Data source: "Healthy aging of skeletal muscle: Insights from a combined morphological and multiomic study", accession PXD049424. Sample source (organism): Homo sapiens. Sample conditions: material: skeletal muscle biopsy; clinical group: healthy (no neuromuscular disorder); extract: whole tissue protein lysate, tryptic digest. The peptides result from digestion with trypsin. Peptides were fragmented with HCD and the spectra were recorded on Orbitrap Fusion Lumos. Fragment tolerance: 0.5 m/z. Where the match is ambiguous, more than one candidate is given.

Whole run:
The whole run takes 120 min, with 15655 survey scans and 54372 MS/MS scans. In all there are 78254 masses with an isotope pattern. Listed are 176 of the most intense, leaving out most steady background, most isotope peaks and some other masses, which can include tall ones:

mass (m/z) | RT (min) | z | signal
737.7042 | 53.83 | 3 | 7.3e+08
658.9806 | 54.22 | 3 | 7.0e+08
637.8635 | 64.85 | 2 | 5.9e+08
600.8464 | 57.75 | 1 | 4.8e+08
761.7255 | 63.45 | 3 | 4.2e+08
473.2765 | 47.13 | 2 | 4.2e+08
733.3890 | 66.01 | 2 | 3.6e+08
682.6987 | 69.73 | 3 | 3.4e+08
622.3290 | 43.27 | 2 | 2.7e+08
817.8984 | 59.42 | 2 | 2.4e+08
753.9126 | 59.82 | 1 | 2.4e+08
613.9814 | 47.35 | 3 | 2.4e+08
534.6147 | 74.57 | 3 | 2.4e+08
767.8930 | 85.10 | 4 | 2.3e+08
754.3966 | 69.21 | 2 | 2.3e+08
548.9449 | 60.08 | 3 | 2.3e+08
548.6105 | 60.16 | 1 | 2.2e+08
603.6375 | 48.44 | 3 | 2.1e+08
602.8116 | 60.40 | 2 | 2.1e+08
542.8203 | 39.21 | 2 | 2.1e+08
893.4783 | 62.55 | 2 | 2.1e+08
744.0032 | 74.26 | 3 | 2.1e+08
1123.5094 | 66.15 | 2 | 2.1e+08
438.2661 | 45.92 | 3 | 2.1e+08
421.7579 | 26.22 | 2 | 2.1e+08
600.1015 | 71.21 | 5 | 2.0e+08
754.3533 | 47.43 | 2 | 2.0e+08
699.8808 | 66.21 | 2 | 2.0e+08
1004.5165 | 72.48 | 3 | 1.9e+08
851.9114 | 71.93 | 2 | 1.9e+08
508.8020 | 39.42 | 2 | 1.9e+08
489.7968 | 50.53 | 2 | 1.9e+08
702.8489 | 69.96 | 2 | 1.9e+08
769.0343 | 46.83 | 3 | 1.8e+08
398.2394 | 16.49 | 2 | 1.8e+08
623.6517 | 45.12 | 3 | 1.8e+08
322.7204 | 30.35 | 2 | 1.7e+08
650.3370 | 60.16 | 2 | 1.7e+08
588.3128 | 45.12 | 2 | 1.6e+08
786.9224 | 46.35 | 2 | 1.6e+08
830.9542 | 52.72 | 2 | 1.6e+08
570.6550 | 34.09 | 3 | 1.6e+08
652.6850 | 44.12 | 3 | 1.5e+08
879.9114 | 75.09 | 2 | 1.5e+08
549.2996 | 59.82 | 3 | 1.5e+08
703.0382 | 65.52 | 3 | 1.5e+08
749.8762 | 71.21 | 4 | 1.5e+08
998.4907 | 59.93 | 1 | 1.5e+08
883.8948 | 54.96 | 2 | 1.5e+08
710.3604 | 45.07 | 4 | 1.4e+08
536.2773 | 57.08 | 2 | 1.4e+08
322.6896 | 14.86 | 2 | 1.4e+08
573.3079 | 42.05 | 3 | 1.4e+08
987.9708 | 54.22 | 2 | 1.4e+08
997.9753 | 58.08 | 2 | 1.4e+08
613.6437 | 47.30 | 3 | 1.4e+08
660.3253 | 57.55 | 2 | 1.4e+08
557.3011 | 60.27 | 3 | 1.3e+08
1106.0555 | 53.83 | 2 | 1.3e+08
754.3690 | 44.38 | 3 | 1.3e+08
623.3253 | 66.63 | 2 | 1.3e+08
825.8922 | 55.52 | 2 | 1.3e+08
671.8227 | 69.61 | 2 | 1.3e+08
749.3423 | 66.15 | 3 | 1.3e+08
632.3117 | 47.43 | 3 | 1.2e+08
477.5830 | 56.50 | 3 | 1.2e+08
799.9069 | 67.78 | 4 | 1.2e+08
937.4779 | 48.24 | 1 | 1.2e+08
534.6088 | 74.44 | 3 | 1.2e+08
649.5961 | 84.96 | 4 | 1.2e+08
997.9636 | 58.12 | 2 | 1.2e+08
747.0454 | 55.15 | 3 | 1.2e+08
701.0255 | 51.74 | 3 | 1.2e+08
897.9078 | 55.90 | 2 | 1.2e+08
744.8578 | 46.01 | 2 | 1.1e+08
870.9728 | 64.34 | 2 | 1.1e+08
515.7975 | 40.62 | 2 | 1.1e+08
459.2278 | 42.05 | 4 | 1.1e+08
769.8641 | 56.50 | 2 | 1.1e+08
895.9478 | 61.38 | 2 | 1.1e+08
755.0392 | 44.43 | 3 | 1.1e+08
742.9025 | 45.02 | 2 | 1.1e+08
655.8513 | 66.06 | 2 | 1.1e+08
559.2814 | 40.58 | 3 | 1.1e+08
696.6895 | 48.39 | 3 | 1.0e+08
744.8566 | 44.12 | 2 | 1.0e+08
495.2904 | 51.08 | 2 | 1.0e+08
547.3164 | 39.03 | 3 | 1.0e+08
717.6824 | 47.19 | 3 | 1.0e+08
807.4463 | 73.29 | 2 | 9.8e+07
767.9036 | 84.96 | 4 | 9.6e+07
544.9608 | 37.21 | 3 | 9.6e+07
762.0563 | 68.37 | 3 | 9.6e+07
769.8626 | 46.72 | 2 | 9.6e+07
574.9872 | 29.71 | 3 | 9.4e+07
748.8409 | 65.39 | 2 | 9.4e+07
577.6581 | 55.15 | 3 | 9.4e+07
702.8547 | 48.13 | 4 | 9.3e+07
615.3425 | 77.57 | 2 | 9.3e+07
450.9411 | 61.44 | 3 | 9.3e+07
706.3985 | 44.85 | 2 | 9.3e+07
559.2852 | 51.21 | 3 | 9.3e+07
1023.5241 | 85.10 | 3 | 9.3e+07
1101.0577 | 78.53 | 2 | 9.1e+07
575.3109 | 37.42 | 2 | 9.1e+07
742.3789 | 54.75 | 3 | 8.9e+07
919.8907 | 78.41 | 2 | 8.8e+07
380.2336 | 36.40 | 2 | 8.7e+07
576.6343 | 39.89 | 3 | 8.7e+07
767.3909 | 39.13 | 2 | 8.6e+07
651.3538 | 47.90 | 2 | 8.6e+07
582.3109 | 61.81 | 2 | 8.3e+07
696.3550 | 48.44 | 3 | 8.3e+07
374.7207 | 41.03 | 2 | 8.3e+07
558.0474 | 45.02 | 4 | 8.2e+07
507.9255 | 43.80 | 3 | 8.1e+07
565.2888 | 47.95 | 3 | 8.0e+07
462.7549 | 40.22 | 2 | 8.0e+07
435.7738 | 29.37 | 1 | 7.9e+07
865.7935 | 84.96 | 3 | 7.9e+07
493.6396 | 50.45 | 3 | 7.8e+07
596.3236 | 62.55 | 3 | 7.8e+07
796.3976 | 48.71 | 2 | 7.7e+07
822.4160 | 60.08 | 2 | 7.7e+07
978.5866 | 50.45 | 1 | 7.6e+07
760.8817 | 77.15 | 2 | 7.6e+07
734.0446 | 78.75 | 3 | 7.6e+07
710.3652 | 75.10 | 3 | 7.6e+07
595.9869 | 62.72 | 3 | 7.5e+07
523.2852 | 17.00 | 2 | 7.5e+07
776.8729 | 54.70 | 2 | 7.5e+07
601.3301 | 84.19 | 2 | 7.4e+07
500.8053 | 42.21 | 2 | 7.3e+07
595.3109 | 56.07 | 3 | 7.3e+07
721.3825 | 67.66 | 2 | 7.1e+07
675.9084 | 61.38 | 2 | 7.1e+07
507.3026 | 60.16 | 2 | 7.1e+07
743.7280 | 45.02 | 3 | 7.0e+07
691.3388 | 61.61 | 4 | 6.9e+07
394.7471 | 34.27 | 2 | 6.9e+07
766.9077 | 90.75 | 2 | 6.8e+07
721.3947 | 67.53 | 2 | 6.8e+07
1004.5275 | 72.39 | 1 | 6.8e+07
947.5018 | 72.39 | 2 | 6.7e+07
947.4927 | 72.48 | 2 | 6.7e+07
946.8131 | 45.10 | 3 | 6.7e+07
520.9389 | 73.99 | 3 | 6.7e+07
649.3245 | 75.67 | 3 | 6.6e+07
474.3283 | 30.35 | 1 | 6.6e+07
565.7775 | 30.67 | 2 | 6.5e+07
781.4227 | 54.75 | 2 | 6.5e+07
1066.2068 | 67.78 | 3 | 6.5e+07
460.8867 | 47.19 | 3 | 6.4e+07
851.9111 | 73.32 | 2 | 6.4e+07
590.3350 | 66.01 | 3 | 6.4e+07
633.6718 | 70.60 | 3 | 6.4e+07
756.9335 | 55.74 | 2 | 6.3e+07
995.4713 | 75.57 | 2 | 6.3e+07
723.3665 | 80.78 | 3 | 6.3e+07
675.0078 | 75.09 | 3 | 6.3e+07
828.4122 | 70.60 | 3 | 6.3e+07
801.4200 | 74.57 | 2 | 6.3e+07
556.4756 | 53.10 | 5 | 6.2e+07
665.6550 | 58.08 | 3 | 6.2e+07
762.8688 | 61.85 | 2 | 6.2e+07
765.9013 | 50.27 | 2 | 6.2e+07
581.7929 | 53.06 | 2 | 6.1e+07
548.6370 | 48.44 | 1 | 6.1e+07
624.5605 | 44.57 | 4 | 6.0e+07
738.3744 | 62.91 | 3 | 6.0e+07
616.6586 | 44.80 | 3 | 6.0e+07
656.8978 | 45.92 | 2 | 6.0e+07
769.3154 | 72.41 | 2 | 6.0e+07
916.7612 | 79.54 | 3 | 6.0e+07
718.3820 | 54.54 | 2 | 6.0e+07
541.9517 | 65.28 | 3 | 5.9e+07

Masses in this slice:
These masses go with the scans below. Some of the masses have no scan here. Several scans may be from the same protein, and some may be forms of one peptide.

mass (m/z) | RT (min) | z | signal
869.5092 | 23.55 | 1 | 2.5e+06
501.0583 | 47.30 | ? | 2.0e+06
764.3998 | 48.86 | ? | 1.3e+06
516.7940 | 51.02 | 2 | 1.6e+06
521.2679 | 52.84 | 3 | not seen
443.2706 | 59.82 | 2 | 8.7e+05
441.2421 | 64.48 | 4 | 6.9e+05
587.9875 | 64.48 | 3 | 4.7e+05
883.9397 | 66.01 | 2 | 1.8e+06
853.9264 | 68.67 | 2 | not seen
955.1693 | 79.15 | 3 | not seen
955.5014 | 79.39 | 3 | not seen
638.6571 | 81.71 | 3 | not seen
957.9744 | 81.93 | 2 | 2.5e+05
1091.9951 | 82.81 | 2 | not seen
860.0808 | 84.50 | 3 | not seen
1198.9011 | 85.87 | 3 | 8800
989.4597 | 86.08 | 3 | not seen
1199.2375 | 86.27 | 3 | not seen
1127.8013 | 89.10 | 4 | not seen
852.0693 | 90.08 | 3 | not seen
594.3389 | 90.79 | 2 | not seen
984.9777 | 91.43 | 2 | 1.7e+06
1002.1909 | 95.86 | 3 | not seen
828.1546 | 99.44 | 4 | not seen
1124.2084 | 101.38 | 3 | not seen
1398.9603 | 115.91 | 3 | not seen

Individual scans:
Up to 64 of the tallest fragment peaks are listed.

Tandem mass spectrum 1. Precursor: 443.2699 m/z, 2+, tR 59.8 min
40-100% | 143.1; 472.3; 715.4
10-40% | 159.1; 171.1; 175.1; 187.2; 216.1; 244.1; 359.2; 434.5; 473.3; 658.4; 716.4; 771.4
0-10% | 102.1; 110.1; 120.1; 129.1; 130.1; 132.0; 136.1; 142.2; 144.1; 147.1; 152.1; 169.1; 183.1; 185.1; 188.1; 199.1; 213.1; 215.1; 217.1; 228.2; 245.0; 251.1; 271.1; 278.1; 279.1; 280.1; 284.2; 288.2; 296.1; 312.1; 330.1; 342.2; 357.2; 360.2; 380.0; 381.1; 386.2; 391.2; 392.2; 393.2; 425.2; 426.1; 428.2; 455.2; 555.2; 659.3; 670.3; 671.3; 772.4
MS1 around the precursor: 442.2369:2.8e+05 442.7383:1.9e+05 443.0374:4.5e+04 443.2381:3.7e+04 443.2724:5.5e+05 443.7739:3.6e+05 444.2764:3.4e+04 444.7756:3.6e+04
Interpretation: GIGWLALR, 99%
Source protein: Nebulin-related-anchoring protein (NRAP, Q86VF7)
Fragment assignments: {"143.1": "a2", "159.1": "imm. W", "171.1": "b2", "175.1": "y1", "228.2": "b3", "271.1": "y2-NH3", "288.2": "y2", "342.2": "y3-NH3", "359.2": "y3", "360.2": "y3 isotope", "386.2": "a4", "434.5": "parent-H2O 2+", "455.2": "y4-NH3", "472.3": "y4", "473.3": "y4 isotope", "658.4": "y5", "659.3": "y5 isotope", "715.4": "y6", "716.4": "y6 isotope"}

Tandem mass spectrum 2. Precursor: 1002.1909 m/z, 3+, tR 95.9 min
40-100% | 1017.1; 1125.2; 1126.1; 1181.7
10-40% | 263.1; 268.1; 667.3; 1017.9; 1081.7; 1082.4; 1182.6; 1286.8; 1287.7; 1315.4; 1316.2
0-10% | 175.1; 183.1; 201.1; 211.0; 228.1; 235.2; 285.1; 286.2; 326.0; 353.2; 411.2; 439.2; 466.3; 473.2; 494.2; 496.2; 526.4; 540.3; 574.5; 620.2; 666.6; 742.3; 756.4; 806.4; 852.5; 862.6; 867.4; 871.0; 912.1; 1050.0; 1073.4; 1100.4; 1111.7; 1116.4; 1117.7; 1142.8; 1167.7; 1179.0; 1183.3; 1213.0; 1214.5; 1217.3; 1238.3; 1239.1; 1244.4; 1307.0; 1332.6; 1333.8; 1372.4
Interpretation: FDLGPLLSEPLVLYN[Deamidated]QNLSNRPSFNR, 35% or FDLGPLLSEPLVLYNQN[Deamidated]LSNRPSFNR, 25% or FDLGPLLSEPLVLYNQNLSN[Deamidated]RPSFNR, 20% or FDLGPLLSEPLVLYNQ[Deamidated]NLSNRPSFNR, 15%
Source protein: Myozenin-1 (MYOZ1, Q9NP98)
Fragment assignments (best match): {"175.1": "y1", "235.2": "a2", "263.1": "b2", "620.2": "y5", "667.3": "y11 2+", "756.4": "b7", "862.6": "y14 2+", "912.1": "y15 2+", "1017.1": "y17 2+", "1073.4": "y9-NH3", "1081.7": "y18 2+", "1125.2": "y19 2+", "1181.7": "y20 2+", "1238.3": "y21 2+", "1286.8": "y22 2+", "1315.4": "y23 2+", "1332.6": "y11", "1333.8": "y11 isotope"}

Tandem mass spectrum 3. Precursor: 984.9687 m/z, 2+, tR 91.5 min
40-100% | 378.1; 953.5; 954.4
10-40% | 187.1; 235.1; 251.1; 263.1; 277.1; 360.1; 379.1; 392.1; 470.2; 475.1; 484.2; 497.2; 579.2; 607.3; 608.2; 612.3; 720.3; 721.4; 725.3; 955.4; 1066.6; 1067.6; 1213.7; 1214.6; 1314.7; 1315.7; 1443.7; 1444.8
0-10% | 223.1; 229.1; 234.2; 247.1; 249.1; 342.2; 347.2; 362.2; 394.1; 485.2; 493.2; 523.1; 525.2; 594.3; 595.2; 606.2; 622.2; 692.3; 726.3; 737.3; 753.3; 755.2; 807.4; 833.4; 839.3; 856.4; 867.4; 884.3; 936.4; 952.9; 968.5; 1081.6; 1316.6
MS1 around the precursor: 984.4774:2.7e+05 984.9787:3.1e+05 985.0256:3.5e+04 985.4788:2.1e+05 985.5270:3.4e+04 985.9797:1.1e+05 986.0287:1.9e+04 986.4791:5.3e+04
Interpretation: MMDFETFLPMLQHISK picked at isotope +1, 80% or something unlisted, 20%
Source protein: Myosin light chain 3 (MYL3, P08590), if the peptide is right
Fragment assignments: {"234.2": "y2", "235.1": "a2", "263.1": "b2", "347.2": "y3", "360.1": "b3-H2O", "378.1": "b3", "484.2": "y4", "485.2": "y4 isotope", "497.2": "a4", "525.2": "b4", "594.3": "y5-H2O", "595.2": "y5-NH3", "607.3": "y10 2+", "612.3": "y5", "725.3": "y6", "726.3": "y6 isotope", "737.3": "b6-H2O", "755.2": "b6", "839.3": "y7-NH3", "856.4": "y7", "884.3": "b7-H2O", "936.4": "y8-NH3", "953.5": "y8", "954.4": "y8 isotope", "1066.6": "y9", "1067.6": "y9 isotope", "1213.7": "y10", "1214.6": "y10 isotope", "1314.7": "y11", "1315.7": "y11 isotope", "1443.7": "y12", "1444.8": "y12 isotope"}

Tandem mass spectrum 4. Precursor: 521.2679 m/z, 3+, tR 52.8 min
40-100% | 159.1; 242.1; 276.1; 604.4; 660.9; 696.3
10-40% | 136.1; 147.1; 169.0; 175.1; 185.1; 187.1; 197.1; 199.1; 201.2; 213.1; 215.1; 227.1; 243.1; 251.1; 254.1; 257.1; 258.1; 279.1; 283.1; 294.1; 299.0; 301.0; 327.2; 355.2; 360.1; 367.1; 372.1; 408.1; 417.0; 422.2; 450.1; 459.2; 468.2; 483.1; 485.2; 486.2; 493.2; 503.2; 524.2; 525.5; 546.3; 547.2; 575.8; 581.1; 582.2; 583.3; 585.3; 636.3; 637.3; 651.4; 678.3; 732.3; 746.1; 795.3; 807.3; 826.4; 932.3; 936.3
Interpretation: AGLLGTLEEMRDEK, 99%
Source protein: Myosin-4 (MYH4, Q9Y623)
Fragment assignments: {"147.1": "y1", "242.1": "b3", "276.1": "y2", "355.2": "b4", "525.5": "y8 2+", "575.8": "y9 2+", "604.4": "y10 2+", "660.9": "y11 2+", "678.3": "y5", "746.1": "y13 2+", "807.3": "y6", "936.3": "y7"}

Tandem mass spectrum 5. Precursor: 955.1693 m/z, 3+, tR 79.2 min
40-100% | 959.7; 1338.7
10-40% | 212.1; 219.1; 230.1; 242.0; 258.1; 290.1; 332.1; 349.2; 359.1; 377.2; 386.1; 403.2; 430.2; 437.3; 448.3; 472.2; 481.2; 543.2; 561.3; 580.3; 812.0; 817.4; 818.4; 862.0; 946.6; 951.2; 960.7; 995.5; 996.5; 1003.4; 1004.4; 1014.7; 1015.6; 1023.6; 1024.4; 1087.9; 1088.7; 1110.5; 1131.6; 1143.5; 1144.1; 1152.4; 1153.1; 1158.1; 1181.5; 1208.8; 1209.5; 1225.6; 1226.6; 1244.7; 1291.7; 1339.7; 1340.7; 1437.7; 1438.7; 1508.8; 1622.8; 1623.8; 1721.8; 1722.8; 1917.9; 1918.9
Interpretation: ASAFALQEQPVVNAVIDDTTKEVVYR, 99%
Source protein: Dihydrolipoyllysine-residue succinyltransferase component of 2-oxoglutarate dehydrogenase complex, mitochondrial (DLST, P36957)
Fragment assignments: {"212.1": "b3-H2O", "219.1": "y3 2+", "230.1": "b3", "349.2": "a4", "359.1": "b4-H2O", "377.2": "b4", "430.2": "b5-H2O", "437.3": "y3", "448.3": "b5", "543.2": "b6-H2O", "561.3": "b6", "812.0": "y14 2+", "818.4": "b8", "959.7": "y17 2+", "995.5": "y8", "1014.7": "y18-H2O 2+", "1023.6": "y18 2+", "1087.9": "y19 2+", "1110.5": "y9", "1152.4": "y20 2+", "1208.8": "y21 2+", "1225.6": "y10", "1226.6": "y10 isotope", "1338.7": "y11", "1339.7": "y11 isotope", "1437.7": "y12", "1438.7": "y12 isotope", "1508.8": "y13", "1622.8": "y14", "1623.8": "y14 isotope", "1721.8": "y15", "1722.8": "y15 isotope", "1917.9": "y17", "1918.9": "y17 isotope"}

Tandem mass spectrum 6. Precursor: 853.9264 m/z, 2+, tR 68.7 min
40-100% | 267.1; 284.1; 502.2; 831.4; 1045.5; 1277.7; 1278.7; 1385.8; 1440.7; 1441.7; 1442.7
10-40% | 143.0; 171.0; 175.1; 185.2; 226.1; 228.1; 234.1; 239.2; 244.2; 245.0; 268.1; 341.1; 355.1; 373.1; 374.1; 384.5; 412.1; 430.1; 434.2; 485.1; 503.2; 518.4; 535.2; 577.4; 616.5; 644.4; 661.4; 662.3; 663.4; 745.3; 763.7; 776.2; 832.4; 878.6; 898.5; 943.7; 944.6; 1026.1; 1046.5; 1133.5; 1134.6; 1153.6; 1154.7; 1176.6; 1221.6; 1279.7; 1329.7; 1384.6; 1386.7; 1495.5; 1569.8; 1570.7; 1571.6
Interpretation: HEYTMTLGLPEFIR, 90%
Source protein: Nebulin-related-anchoring protein (NRAP, Q86VF7)
Fragment assignments: {"175.1": "y1", "239.2": "a2", "267.1": "b2", "412.1": "b3-H2O", "430.1": "b3", "644.4": "b5-H2O or y5-NH3", "661.4": "y5", "662.3": "b5", "745.3": "b6-H2O", "831.4": "y7", "832.4": "y7 isotope", "944.6": "y8", "1045.5": "y9", "1176.6": "y10", "1277.7": "y11", "1278.7": "y11 isotope", "1440.7": "y12", "1569.8": "y13", "1570.7": "y13 isotope"}

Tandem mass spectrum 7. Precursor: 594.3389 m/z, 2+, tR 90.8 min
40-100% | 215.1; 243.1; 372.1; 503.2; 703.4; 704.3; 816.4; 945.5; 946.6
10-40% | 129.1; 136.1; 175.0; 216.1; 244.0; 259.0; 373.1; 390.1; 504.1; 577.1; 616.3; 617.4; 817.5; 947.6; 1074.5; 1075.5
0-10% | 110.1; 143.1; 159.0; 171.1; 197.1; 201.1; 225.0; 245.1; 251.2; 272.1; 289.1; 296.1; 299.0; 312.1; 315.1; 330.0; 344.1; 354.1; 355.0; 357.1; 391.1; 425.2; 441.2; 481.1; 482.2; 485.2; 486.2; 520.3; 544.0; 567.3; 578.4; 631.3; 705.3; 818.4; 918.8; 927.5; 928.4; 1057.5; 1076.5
Interpretation: LEELSLLTNR, 99%
Source protein: Myozenin-1 (MYOZ1, Q9NP98)
Fragment assignments: {"175.0": "y1", "215.1": "a2", "225.0": "b2-H2O", "243.1": "b2", "272.1": "y2-NH3", "289.1": "y2", "344.1": "a3", "354.1": "b3-H2O", "355.0": "b3-NH3", "372.1": "b3", "390.1": "y3", "391.1": "y3 isotope", "485.2": "b4", "486.2": "y4-NH3", "503.2": "y4", "504.1": "y4 isotope", "616.3": "y5", "703.4": "y6", "704.3": "y6 isotope", "816.4": "y7", "817.5": "y7 isotope", "927.5": "y8-H2O", "945.5": "y8", "946.6": "y8 isotope", "1057.5": "y9-NH3", "1074.5": "y9", "1075.5": "y9 isotope"}

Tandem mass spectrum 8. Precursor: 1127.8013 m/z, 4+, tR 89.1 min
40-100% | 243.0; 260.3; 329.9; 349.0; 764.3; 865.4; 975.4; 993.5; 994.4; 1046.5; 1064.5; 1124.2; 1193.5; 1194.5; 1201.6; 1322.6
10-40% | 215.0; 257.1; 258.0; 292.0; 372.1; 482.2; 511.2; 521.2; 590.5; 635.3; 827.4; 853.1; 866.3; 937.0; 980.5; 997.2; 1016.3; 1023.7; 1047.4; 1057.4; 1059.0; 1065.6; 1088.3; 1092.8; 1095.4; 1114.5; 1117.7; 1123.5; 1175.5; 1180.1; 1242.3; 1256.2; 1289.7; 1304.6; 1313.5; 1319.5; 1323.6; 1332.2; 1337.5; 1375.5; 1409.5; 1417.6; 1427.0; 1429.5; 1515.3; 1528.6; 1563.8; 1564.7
Interpretation: YQGLQQQEAKPDGLVTDSSAELQSLEQQLEEAQTENFNIK picked at isotope +1, 75% or something unlisted, 25%
Source protein: Early endosome antigen 1 (EEA1, Q15075), if the peptide is right
Fragment assignments: {"260.3": "y2", "292.0": "b2", "349.0": "b3", "521.2": "y4", "635.3": "y5", "764.3": "y6", "865.4": "y7", "866.3": "y7 isotope", "975.4": "b8", "993.5": "y8", "994.4": "y8 isotope", "1023.7": "b19 2+", "1046.5": "b9", "1047.4": "b9 isotope", "1059.0": "b20 2+", "1064.5": "y9", "1065.6": "y9 isotope", "1114.5": "b21-H2O 2+", "1123.5": "b21 2+", "1175.5": "y10-H2O", "1180.1": "b22 2+", "1193.5": "y10", "1194.5": "y10 isotope", "1304.6": "y11-H2O", "1322.6": "y11", "1323.6": "y11 isotope", "1417.6": "y12-H2O or y25-H2O 2+", "1427.0": "y25 2+", "1563.8": "y13", "1564.7": "y13 isotope"}

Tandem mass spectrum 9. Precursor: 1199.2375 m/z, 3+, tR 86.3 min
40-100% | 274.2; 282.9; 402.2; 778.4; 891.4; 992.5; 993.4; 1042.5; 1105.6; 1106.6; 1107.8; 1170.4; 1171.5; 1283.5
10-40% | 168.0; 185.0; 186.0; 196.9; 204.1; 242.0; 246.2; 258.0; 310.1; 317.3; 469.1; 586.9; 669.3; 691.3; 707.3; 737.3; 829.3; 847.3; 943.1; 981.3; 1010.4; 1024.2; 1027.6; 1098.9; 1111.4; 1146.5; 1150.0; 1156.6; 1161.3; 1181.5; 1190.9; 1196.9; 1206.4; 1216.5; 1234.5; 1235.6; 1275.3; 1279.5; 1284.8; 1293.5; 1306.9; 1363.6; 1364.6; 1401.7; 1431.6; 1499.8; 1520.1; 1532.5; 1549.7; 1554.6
Interpretation: GLIDHQTYLELSEQEC[Carbamidomethyl]EWEEITISSSDGVVK picked at isotope +1, 80% or GLIDHQ[Deamidated]TYLELSEQEC[Carbamidomethyl]EWEEITISSSDGVVK, 5% or something unlisted, 15%
Source protein: Plectin (PLEC, Q15149)
Fragment assignments (best match): {"246.2": "y2", "402.2": "y4", "691.3": "y7", "778.4": "y8", "891.4": "y9", "992.5": "y10", "993.4": "y10 isotope", "1105.6": "y11", "1106.6": "y11 isotope", "1156.6": "y20 2+", "1170.4": "b10", "1171.5": "b10 isotope", "1181.5": "b19 2+", "1216.5": "y12-H2O", "1234.5": "y12", "1283.5": "b11", "1293.5": "b21-NH3 2+ or b21-H2O 2+", "1363.6": "y13", "1364.6": "y13 isotope", "1499.8": "b13", "1549.7": "y14"}

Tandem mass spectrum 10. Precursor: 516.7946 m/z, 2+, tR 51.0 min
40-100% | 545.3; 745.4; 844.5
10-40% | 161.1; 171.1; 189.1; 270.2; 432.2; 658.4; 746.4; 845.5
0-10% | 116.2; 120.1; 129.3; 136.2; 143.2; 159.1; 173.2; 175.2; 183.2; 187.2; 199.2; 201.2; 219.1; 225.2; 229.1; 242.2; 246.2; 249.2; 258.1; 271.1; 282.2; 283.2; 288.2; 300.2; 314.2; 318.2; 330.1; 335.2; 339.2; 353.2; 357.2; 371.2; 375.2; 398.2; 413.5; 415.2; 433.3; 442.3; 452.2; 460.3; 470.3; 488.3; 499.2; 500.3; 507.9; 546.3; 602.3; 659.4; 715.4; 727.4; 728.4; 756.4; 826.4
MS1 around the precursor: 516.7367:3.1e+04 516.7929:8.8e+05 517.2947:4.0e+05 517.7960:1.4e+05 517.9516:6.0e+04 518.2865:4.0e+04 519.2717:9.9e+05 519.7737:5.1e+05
Interpretation: STVSLIWAR, 90% or SAEKEISLR, 5%
Fragment assignments (best match): {"159.1": "imm. W", "161.1": "a2", "171.1": "b2-H2O", "175.2": "y1", "189.1": "b2", "246.2": "y2", "270.2": "b3-H2O", "288.2": "b3", "357.2": "b4-H2O", "375.2": "b4", "415.2": "y3-NH3", "432.2": "y3", "433.3": "y3 isotope", "470.3": "b5-H2O", "488.3": "b5", "507.9": "parent-H2O 2+", "545.3": "y4", "546.3": "y4 isotope", "658.4": "y5", "659.4": "y5 isotope", "727.4": "y6-H2O", "745.4": "y6", "746.4": "y6 isotope", "844.5": "y7", "845.5": "y7 isotope"}

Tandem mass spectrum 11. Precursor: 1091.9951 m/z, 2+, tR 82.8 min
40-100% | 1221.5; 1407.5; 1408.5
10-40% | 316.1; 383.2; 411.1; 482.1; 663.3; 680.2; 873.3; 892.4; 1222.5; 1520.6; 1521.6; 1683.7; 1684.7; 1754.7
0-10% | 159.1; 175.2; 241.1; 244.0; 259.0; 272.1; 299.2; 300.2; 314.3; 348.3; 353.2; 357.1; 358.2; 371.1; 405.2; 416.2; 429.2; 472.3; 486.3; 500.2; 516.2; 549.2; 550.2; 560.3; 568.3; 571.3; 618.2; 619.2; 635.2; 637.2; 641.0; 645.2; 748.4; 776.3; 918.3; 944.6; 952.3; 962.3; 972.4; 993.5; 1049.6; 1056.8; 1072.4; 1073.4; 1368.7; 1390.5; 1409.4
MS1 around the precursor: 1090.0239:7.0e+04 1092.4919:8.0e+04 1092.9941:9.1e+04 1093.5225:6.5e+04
Interpretation: EEGLAYIWMPTPDMSTEGR, 99%
Source protein: Laforin (EPM2A, O95278)
Fragment assignments: {"159.1": "imm. W", "175.2": "y1", "241.1": "b2-H2O", "259.0": "b2", "316.1": "b3", "411.1": "b4-H2O", "429.2": "b4", "472.3": "a5", "482.1": "b5-H2O", "500.2": "b5", "549.2": "y5", "635.2": "a6", "645.2": "b6-H2O", "663.3": "b6", "680.2": "y6", "748.4": "a7", "776.3": "b7", "892.4": "y8", "962.3": "b8", "993.5": "y9", "1072.4": "y10-H2O", "1073.4": "y10-NH3", "1221.5": "y11", "1222.5": "y11 isotope", "1390.5": "y12-NH3", "1407.5": "y12", "1408.5": "y12 isotope", "1520.6": "y13", "1521.6": "y13 isotope", "1683.7": "y14", "1684.7": "y14 isotope", "1754.7": "y15"}

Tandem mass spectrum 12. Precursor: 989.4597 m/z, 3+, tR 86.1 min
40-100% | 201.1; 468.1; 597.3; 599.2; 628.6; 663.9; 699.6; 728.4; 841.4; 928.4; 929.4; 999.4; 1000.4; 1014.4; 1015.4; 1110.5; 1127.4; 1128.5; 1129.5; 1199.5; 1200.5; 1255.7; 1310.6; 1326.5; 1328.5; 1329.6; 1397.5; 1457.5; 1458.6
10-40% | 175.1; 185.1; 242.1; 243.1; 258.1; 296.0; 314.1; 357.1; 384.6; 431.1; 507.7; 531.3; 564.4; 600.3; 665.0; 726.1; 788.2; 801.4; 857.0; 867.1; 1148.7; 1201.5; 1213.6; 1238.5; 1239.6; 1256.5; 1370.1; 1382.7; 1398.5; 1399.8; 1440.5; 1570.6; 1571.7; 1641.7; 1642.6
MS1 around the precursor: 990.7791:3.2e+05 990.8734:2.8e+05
Interpretation: QLDHEKSELQTSLEEAEASLEHEEGK, 90%
Source protein: Myosin-4 (MYH4, Q9Y623)
Fragment assignments: {"242.1": "b2", "357.1": "b3", "599.2": "y5", "600.3": "y5 isotope", "728.4": "y6", "841.4": "y7", "928.4": "y8", "929.4": "y8 isotope", "999.4": "y9", "1128.5": "y10", "1129.5": "y10 isotope", "1199.5": "y11", "1200.5": "y11 isotope", "1328.5": "y12", "1329.6": "y12 isotope", "1440.5": "y13-NH3", "1457.5": "y13", "1458.6": "y13 isotope", "1570.6": "y14", "1571.7": "y14 isotope"}

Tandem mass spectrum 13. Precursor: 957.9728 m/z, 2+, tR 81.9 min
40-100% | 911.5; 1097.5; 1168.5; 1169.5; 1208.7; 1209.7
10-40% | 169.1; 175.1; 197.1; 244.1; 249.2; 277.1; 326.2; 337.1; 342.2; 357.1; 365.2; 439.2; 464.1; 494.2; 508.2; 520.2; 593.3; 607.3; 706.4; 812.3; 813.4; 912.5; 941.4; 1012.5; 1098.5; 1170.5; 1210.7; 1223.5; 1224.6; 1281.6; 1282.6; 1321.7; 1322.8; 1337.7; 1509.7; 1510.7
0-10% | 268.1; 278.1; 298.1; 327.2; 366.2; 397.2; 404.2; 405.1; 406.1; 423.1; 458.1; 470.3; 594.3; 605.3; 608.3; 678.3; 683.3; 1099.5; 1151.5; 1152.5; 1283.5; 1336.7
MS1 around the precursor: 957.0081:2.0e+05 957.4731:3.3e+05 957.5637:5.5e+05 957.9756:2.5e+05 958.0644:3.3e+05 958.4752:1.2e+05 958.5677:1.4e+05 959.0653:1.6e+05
Interpretation: YLQDLLAWVEENQHR picked at isotope +1, 35% or YLQDLLAWVEEN[Deamidated]QHR, 20% or YLQDLLAWVEENQ[Deamidated]HR, 10% or something unlisted, 35%
Source protein: Plectin (PLEC, Q15149), if the peptide is right
Fragment assignments (best match): {"175.1": "y1", "249.2": "a2", "277.1": "b2", "405.1": "b3", "423.1": "y3-NH3", "520.2": "b4", "605.3": "a5", "683.3": "y5", "812.3": "y6", "813.4": "y6 isotope", "911.5": "y7", "912.5": "y7 isotope", "1097.5": "y8", "1098.5": "y8 isotope", "1151.5": "y9-NH3", "1168.5": "y9", "1169.5": "y9 isotope", "1281.6": "y10", "1282.6": "y10 isotope", "1509.7": "y12", "1510.7": "y12 isotope"}

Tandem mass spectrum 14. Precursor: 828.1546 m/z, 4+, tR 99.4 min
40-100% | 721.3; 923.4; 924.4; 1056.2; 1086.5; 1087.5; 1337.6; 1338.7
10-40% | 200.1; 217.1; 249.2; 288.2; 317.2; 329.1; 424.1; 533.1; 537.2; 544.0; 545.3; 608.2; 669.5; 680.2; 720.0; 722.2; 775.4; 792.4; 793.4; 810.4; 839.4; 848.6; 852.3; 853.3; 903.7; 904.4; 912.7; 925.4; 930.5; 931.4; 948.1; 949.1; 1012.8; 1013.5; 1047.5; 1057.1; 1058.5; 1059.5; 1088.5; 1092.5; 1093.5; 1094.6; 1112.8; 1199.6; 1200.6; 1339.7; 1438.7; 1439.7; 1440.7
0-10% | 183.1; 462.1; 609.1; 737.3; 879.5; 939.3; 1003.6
Interpretation: DNHGIALMAYISEAQEQTPFYHLFSEAVK, 99%
Source protein: Ecto-ADP-ribosyltransferase 3 (ART3, Q13508)
Fragment assignments: {"317.2": "y3", "424.1": "b4", "462.1": "b9 2+", "533.1": "y5", "537.2": "b5", "544.0": "b10 2+", "608.2": "b6", "609.1": "b6 isotope", "669.5": "y11 2+", "680.2": "y6", "720.0": "y12 2+", "721.3": "b7", "722.2": "b7 isotope", "775.4": "y7-H2O", "793.4": "y7", "848.6": "y14 2+", "852.3": "b8", "853.3": "b8 isotope", "912.7": "y15 2+", "923.4": "b9", "924.4": "b9 isotope", "930.5": "y8", "931.4": "y8 isotope", "948.1": "y16 2+", "1003.6": "y17-H2O 2+", "1012.8": "y17 2+", "1056.2": "y18 2+", "1058.5": "a10", "1086.5": "b10", "1087.5": "b10 isotope", "1093.5": "y9", "1094.6": "y9 isotope", "1112.8": "y19 2+", "1199.6": "b11", "1200.6": "b11 isotope", "1337.6": "y11", "1338.7": "y11 isotope", "1438.7": "y12", "1439.7": "y12 isotope"}

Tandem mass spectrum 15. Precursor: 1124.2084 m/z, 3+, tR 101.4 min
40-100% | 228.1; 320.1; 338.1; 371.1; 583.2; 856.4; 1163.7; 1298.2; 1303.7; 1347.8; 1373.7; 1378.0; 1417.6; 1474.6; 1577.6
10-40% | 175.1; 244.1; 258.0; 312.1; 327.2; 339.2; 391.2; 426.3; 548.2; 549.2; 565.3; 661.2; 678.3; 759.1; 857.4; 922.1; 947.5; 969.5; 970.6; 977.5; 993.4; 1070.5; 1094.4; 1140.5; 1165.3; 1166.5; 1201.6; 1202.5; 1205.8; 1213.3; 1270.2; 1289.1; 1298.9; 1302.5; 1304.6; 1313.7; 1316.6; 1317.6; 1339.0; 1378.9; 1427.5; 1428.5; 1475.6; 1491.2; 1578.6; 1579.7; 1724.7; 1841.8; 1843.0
Interpretation: EMQEVETNLQEVVFDYLHATAYQNTALGR picked at isotope +1, 65% or something unlisted, 35%
Source protein: Mitochondrial-processing peptidase subunit beta (PMPCB, O75439), if the peptide is right
Fragment assignments: {"175.1": "y1", "327.2": "y3-H2O", "371.1": "b3-H2O", "565.3": "y15 3+", "583.2": "y11 2+", "759.1": "y7", "993.4": "y9", "1094.4": "y10", "1165.3": "y11", "1166.5": "y11 isotope", "1202.5": "b10", "1302.5": "y12", "1313.7": "b11-H2O", "1427.5": "b24 2+", "1491.2": "y26 2+"}

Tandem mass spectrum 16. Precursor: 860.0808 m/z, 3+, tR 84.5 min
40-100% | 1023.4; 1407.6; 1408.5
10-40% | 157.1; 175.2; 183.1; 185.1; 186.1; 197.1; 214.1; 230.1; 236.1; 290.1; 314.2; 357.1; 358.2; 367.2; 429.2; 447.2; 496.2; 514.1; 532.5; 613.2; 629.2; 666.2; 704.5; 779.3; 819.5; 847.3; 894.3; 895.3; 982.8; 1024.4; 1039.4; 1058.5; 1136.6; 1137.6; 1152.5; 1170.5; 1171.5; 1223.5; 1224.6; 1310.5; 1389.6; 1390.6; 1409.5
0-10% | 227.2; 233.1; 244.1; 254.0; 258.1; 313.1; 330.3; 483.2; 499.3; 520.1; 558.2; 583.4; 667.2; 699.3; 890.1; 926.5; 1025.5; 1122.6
Interpretation: NVNTALNTTQ[Deamidated]IPSSIEDIFNDDR, 55% or NVNTALN[Deamidated]TTQIPSSIEDIFNDDR, 30% or NVN[Deamidated]TALNTTQIPSSIEDIFNDDR, 5%
Source protein: NEDD8-activating enzyme E1 regulatory subunit (NAE1, Q13564)
Fragment assignments (best match): {"157.1": "y1-H2O", "175.2": "y1", "186.1": "a2", "197.1": "b2-NH3", "214.1": "b2", "290.1": "y2", "429.2": "b4", "483.2": "b5-NH3", "613.2": "b6", "666.2": "y5", "667.2": "y5 isotope", "704.5": "y12 2+", "779.3": "y6", "894.3": "y7", "895.3": "y7 isotope", "926.5": "y16 2+", "1023.4": "y8", "1024.4": "y8 isotope", "1058.5": "b10", "1223.5": "y10", "1224.6": "y10 isotope", "1310.5": "y11", "1389.6": "y12-H2O", "1390.6": "y12-H2O isotope", "1407.6": "y12", "1408.5": "y12 isotope"}

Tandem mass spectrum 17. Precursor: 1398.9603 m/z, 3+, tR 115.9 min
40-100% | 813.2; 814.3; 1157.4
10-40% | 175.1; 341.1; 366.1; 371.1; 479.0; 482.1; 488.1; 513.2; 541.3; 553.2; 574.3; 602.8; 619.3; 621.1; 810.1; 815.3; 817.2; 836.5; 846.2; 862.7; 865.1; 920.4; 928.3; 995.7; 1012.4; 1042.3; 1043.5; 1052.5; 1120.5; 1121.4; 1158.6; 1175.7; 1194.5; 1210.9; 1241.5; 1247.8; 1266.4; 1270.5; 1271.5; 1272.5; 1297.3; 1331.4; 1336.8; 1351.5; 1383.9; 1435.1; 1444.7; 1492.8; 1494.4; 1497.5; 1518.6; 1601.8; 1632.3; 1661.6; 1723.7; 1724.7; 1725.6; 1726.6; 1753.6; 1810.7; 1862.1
Interpretation: AEAAMEFLQELNSDVSGSFVEESPENLLDNDPSFFC[Carbamidomethyl]R picked at isotope +1, 80% or AEAAMEFLQELN[Deamidated]SDVSGSFVEESPENLLDNDPSFFC[Carbamidomethyl]R, 5% or something unlisted, 15%
Source protein: NEDD8-activating enzyme E1 regulatory subunit (NAE1, Q13564)
Fragment assignments (best match): {"175.1": "y1", "482.1": "y3", "813.2": "y6", "862.7": "y14 2+", "928.3": "y7", "1042.3": "y8", "1043.5": "y8 isotope", "1120.5": "b10", "1157.4": "y9", "1158.6": "y9 isotope", "1270.5": "y10", "1497.5": "y12", "1723.7": "y14", "1724.7": "y14 isotope", "1810.7": "y15"}

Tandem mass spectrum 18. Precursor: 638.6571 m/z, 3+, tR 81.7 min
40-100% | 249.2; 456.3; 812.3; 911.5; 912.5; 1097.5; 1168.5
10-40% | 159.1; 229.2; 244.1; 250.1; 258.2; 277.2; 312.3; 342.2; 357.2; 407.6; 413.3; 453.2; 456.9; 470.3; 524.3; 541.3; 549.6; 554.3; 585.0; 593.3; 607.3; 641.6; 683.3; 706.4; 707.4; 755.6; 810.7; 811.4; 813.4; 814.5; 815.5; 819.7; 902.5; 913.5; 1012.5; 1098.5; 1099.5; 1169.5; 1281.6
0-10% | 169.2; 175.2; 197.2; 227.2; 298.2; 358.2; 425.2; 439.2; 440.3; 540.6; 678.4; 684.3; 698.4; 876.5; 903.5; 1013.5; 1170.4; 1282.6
Interpretation: YLQDLLAWVEENQHR, 99%
Source protein: Plectin (PLEC, Q15149)
Fragment assignments: {"159.1": "imm. W", "175.2": "y1", "249.2": "a2", "277.2": "b2", "312.3": "y2", "342.2": "y5 2+", "456.3": "y7 2+", "549.6": "y8 2+", "554.3": "y4", "585.0": "y9 2+", "607.3": "b10-H2O 2+", "641.6": "y10 2+", "683.3": "y5", "684.3": "y5 isotope", "755.6": "y12 2+", "812.3": "y6", "813.4": "y6 isotope", "819.7": "y13 2+", "911.5": "y7", "912.5": "y7 isotope", "1097.5": "y8", "1098.5": "y8 isotope", "1168.5": "y9", "1169.5": "y9 isotope", "1281.6": "y10", "1282.6": "y10 isotope"}

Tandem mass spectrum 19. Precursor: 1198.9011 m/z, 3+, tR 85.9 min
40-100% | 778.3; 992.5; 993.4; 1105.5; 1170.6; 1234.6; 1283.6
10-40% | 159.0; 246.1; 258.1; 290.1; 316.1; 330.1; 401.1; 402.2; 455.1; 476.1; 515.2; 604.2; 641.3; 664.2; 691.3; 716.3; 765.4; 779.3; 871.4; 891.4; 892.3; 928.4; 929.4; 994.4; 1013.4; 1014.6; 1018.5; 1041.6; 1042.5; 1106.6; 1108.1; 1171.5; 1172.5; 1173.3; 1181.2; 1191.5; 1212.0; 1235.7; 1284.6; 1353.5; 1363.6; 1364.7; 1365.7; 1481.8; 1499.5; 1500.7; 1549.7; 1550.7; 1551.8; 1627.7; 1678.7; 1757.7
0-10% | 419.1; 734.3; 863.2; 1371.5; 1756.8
Interpretation: GLIDHQTYLELSEQEC[Carbamidomethyl]EWEEITISSSDGVVK, 99%
Source protein: Plectin (PLEC, Q15149)
Fragment assignments: {"159.0": "imm. W", "246.1": "y2", "402.2": "y4", "604.2": "y6", "664.2": "b6", "691.3": "y7", "765.4": "b7", "778.3": "y8", "779.3": "y8 isotope", "891.4": "y9", "892.3": "y9 isotope", "928.4": "b8", "929.4": "b8 isotope", "992.5": "y10", "993.4": "y10 isotope", "1014.6": "b17-H2O 2+", "1041.6": "b9", "1042.5": "b9 isotope", "1105.5": "y11", "1106.6": "y11 isotope", "1170.6": "b10", "1171.5": "b10 isotope", "1181.2": "b19 2+", "1234.6": "y12", "1235.7": "y12 isotope", "1283.6": "b11", "1284.6": "b11 isotope", "1363.6": "y13", "1364.7": "y13 isotope", "1549.7": "y14", "1550.7": "y14 isotope", "1627.7": "b14", "1678.7": "y15", "1756.8": "b15", "1757.7": "b15 isotope"}

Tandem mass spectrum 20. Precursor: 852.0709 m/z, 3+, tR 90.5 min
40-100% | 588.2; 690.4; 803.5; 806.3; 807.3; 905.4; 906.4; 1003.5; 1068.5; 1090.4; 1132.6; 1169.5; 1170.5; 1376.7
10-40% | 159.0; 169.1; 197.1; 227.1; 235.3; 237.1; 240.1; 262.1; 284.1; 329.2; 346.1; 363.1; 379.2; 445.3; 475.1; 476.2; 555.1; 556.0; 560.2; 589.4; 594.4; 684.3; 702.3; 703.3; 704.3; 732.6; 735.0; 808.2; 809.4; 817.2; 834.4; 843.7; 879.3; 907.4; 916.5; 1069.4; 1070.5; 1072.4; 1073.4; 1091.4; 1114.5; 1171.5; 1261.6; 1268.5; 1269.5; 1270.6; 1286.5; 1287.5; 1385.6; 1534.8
Interpretation: KEPEAFDWSPVVTYVCDLEGNR, 99%
Source protein: Nicotinamide N-methyltransferase (NNMT, P40261)
Fragment assignments: {"159.0": "imm. W", "240.1": "b2-H2O", "329.2": "y3-NH3", "346.1": "y3", "475.1": "y4", "555.1": "b5", "588.2": "y5", "594.4": "b10 2+", "702.3": "b6", "703.3": "y6", "704.3": "y6 isotope", "735.0": "b13-H2O 2+", "806.3": "y7", "807.3": "y7 isotope", "817.2": "b7", "905.4": "y8", "906.4": "y8 isotope", "1003.5": "b8", "1068.5": "y9", "1069.4": "y9 isotope", "1072.4": "b9-H2O", "1090.4": "b9", "1091.4": "b9 isotope", "1169.5": "y10", "1170.5": "y10 isotope", "1268.5": "y11", "1269.5": "y11 isotope", "1286.5": "b11", "1287.5": "b11 isotope", "1385.6": "b12"}

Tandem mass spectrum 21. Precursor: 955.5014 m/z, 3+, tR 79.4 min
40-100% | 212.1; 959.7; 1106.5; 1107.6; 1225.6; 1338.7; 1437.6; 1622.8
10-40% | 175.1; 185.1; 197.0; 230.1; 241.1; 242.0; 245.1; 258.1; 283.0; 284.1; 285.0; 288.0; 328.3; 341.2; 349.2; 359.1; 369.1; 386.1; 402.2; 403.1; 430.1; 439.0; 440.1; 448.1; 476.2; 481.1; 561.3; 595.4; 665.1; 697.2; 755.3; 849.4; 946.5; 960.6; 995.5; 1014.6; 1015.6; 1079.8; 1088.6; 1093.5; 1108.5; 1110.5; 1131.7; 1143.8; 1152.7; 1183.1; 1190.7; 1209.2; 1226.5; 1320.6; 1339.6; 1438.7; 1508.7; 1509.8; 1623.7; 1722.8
Interpretation: ASAFALQEQPVVNAVIDDTTKEVVYR picked at isotope +1, 45% or ASAFALQEQPVVN[Deamidated]AVIDDTTKEVVYR, 30% or ASAFALQEQ[Deamidated]PVVNAVIDDTTKEVVYR, 5% or something unlisted, 20%
Source protein: Dihydrolipoyllysine-residue succinyltransferase component of 2-oxoglutarate dehydrogenase complex, mitochondrial (DLST, P36957)
Fragment assignments (best match): {"175.1": "y1", "212.1": "b3-H2O", "230.1": "b3", "349.2": "a4", "359.1": "b4-H2O", "430.1": "b5-H2O", "448.1": "b5", "561.3": "b6", "755.3": "y13 2+", "946.5": "b9", "959.7": "y17 2+", "995.5": "y8", "1014.6": "y18-H2O 2+", "1093.5": "y9-NH3", "1110.5": "y9", "1225.6": "y10", "1226.5": "y10 isotope", "1320.6": "y11-H2O", "1338.7": "y11", "1339.6": "y11 isotope", "1437.6": "y12", "1438.7": "y12 isotope", "1508.7": "y13", "1509.8": "y13 isotope", "1622.8": "y14", "1623.7": "y14 isotope"}

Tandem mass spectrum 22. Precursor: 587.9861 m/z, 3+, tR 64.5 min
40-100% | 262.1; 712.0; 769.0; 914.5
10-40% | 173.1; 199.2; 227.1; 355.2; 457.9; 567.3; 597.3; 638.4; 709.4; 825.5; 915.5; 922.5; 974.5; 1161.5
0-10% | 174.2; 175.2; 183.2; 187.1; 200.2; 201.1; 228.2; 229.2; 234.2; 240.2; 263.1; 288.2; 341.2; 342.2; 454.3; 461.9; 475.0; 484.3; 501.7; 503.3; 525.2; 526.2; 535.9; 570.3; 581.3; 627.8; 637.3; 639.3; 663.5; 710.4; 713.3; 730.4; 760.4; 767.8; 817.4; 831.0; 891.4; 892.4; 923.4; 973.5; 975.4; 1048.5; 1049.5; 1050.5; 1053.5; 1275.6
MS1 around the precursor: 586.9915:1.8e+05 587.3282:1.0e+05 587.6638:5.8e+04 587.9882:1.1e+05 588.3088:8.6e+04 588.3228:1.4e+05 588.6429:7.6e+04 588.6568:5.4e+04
Interpretation: AQFHLPLDMAALVHAK, 90%
Source protein: Nebulin-related-anchoring protein (NRAP, Q86VF7)
Fragment assignments: {"183.2": "b2-NH3", "355.2": "y3", "454.3": "y4", "461.9": "b8 2+", "484.3": "b4", "567.3": "y5", "597.3": "b5", "638.4": "y6", "639.3": "y6 isotope", "709.4": "y7", "710.4": "y7 isotope", "922.5": "b8", "923.4": "b8 isotope", "1053.5": "b9"}

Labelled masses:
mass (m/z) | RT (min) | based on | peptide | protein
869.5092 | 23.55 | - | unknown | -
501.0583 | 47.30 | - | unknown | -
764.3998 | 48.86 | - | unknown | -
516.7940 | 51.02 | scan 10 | STVSLIWAR | -
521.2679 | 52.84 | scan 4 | AGLLGTLEEMRDEK | MYH4
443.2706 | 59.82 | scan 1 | GIGWLALR | NRAP
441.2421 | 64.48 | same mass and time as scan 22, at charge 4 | AQFHLPLDMAALVHAK | NRAP
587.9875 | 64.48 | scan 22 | AQFHLPLDMAALVHAK | NRAP
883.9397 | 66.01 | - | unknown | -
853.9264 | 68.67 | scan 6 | HEYTMTLGLPEFIR | NRAP
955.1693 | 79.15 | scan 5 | ASAFALQEQPVVNAVIDDTTKEVVYR | DLST
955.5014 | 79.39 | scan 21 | ASAFALQEQPVVNAVIDDTTKEVVYR picked at isotope +1 (modification uncertain) | DLST
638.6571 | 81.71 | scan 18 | YLQDLLAWVEENQHR | PLEC
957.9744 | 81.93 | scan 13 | YLQDLLAWVEENQHR picked at isotope +1 (only a guess) | PLEC, if the peptide is right
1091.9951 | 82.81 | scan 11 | EEGLAYIWMPTPDMSTEGR | EPM2A
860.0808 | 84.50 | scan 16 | NVNTALNTTQ[Deamidated]IPSSIEDIFNDDR (site uncertain) | NAE1
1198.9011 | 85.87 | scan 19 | GLIDHQTYLELSEQEC[Carbamidomethyl]EWEEITISSSDGVVK | PLEC
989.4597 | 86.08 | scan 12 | QLDHEKSELQTSLEEAEASLEHEEGK | MYH4
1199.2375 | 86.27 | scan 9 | GLIDHQTYLELSEQEC[Carbamidomethyl]EWEEITISSSDGVVK picked at isotope +1 (modification uncertain) | PLEC
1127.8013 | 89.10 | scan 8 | YQGLQQQEAKPDGLVTDSSAELQSLEQQLEEAQTENFNIK picked at isotope +1 (uncertain) | EEA1, if the peptide is right
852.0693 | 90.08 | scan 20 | KEPEAFDWSPVVTYVCDLEGNR | NNMT
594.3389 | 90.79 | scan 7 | LEELSLLTNR | MYOZ1
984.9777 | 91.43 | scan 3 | MMDFETFLPMLQHISK picked at isotope +1 (uncertain) | MYL3, if the peptide is right
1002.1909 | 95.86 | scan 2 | FDLGPLLSEPLVLYN[Deamidated]QNLSNRPSFNR (site uncertain) | MYOZ1
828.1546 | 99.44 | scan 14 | DNHGIALMAYISEAQEQTPFYHLFSEAVK | ART3
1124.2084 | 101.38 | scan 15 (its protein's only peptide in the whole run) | EMQEVETNLQEVVFDYLHATAYQNTALGR picked at isotope +1 (uncertain) | PMPCB, if the peptide is right (rests on one peptide)
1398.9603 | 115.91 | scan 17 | AEAAMEFLQELNSDVSGSFVEESPENLLDNDPSFFC[Carbamidomethyl]R picked at isotope +1 (uncertain) | NAE1

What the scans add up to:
- Scans 1, 6 and 22: 3 peptides of Nebulin-related-anchoring protein (NRAP, Q86VF7). These scans cover residues 1112-1127, 1246-1259 and 1421-1428 of its 1730 residues.
- Scans 2 and 7: 2 peptides of Myozenin-1 (MYOZ1, Q9NP98). These scans cover residues 46-55 and 245-270 of its 299 residues.
- Scans 4 and 12: 2 peptides of Myosin-4 (MYH4, Q9Y623). These scans cover residues 771-784 and 1536-1561 of its 1939 residues.
- Scans 9, 18 and 19: 2 peptides of Plectin (PLEC, Q15149). These scans cover residues 661-675 and 4298-4328 of its 4684 residues. Scan 13 may belong here too.
- Scans 16 and 17: 2 peptides of NEDD8-activating enzyme E1 regulatory subunit (NAE1, Q13564). These scans cover residues 86-122 and 271-293 of its 534 residues.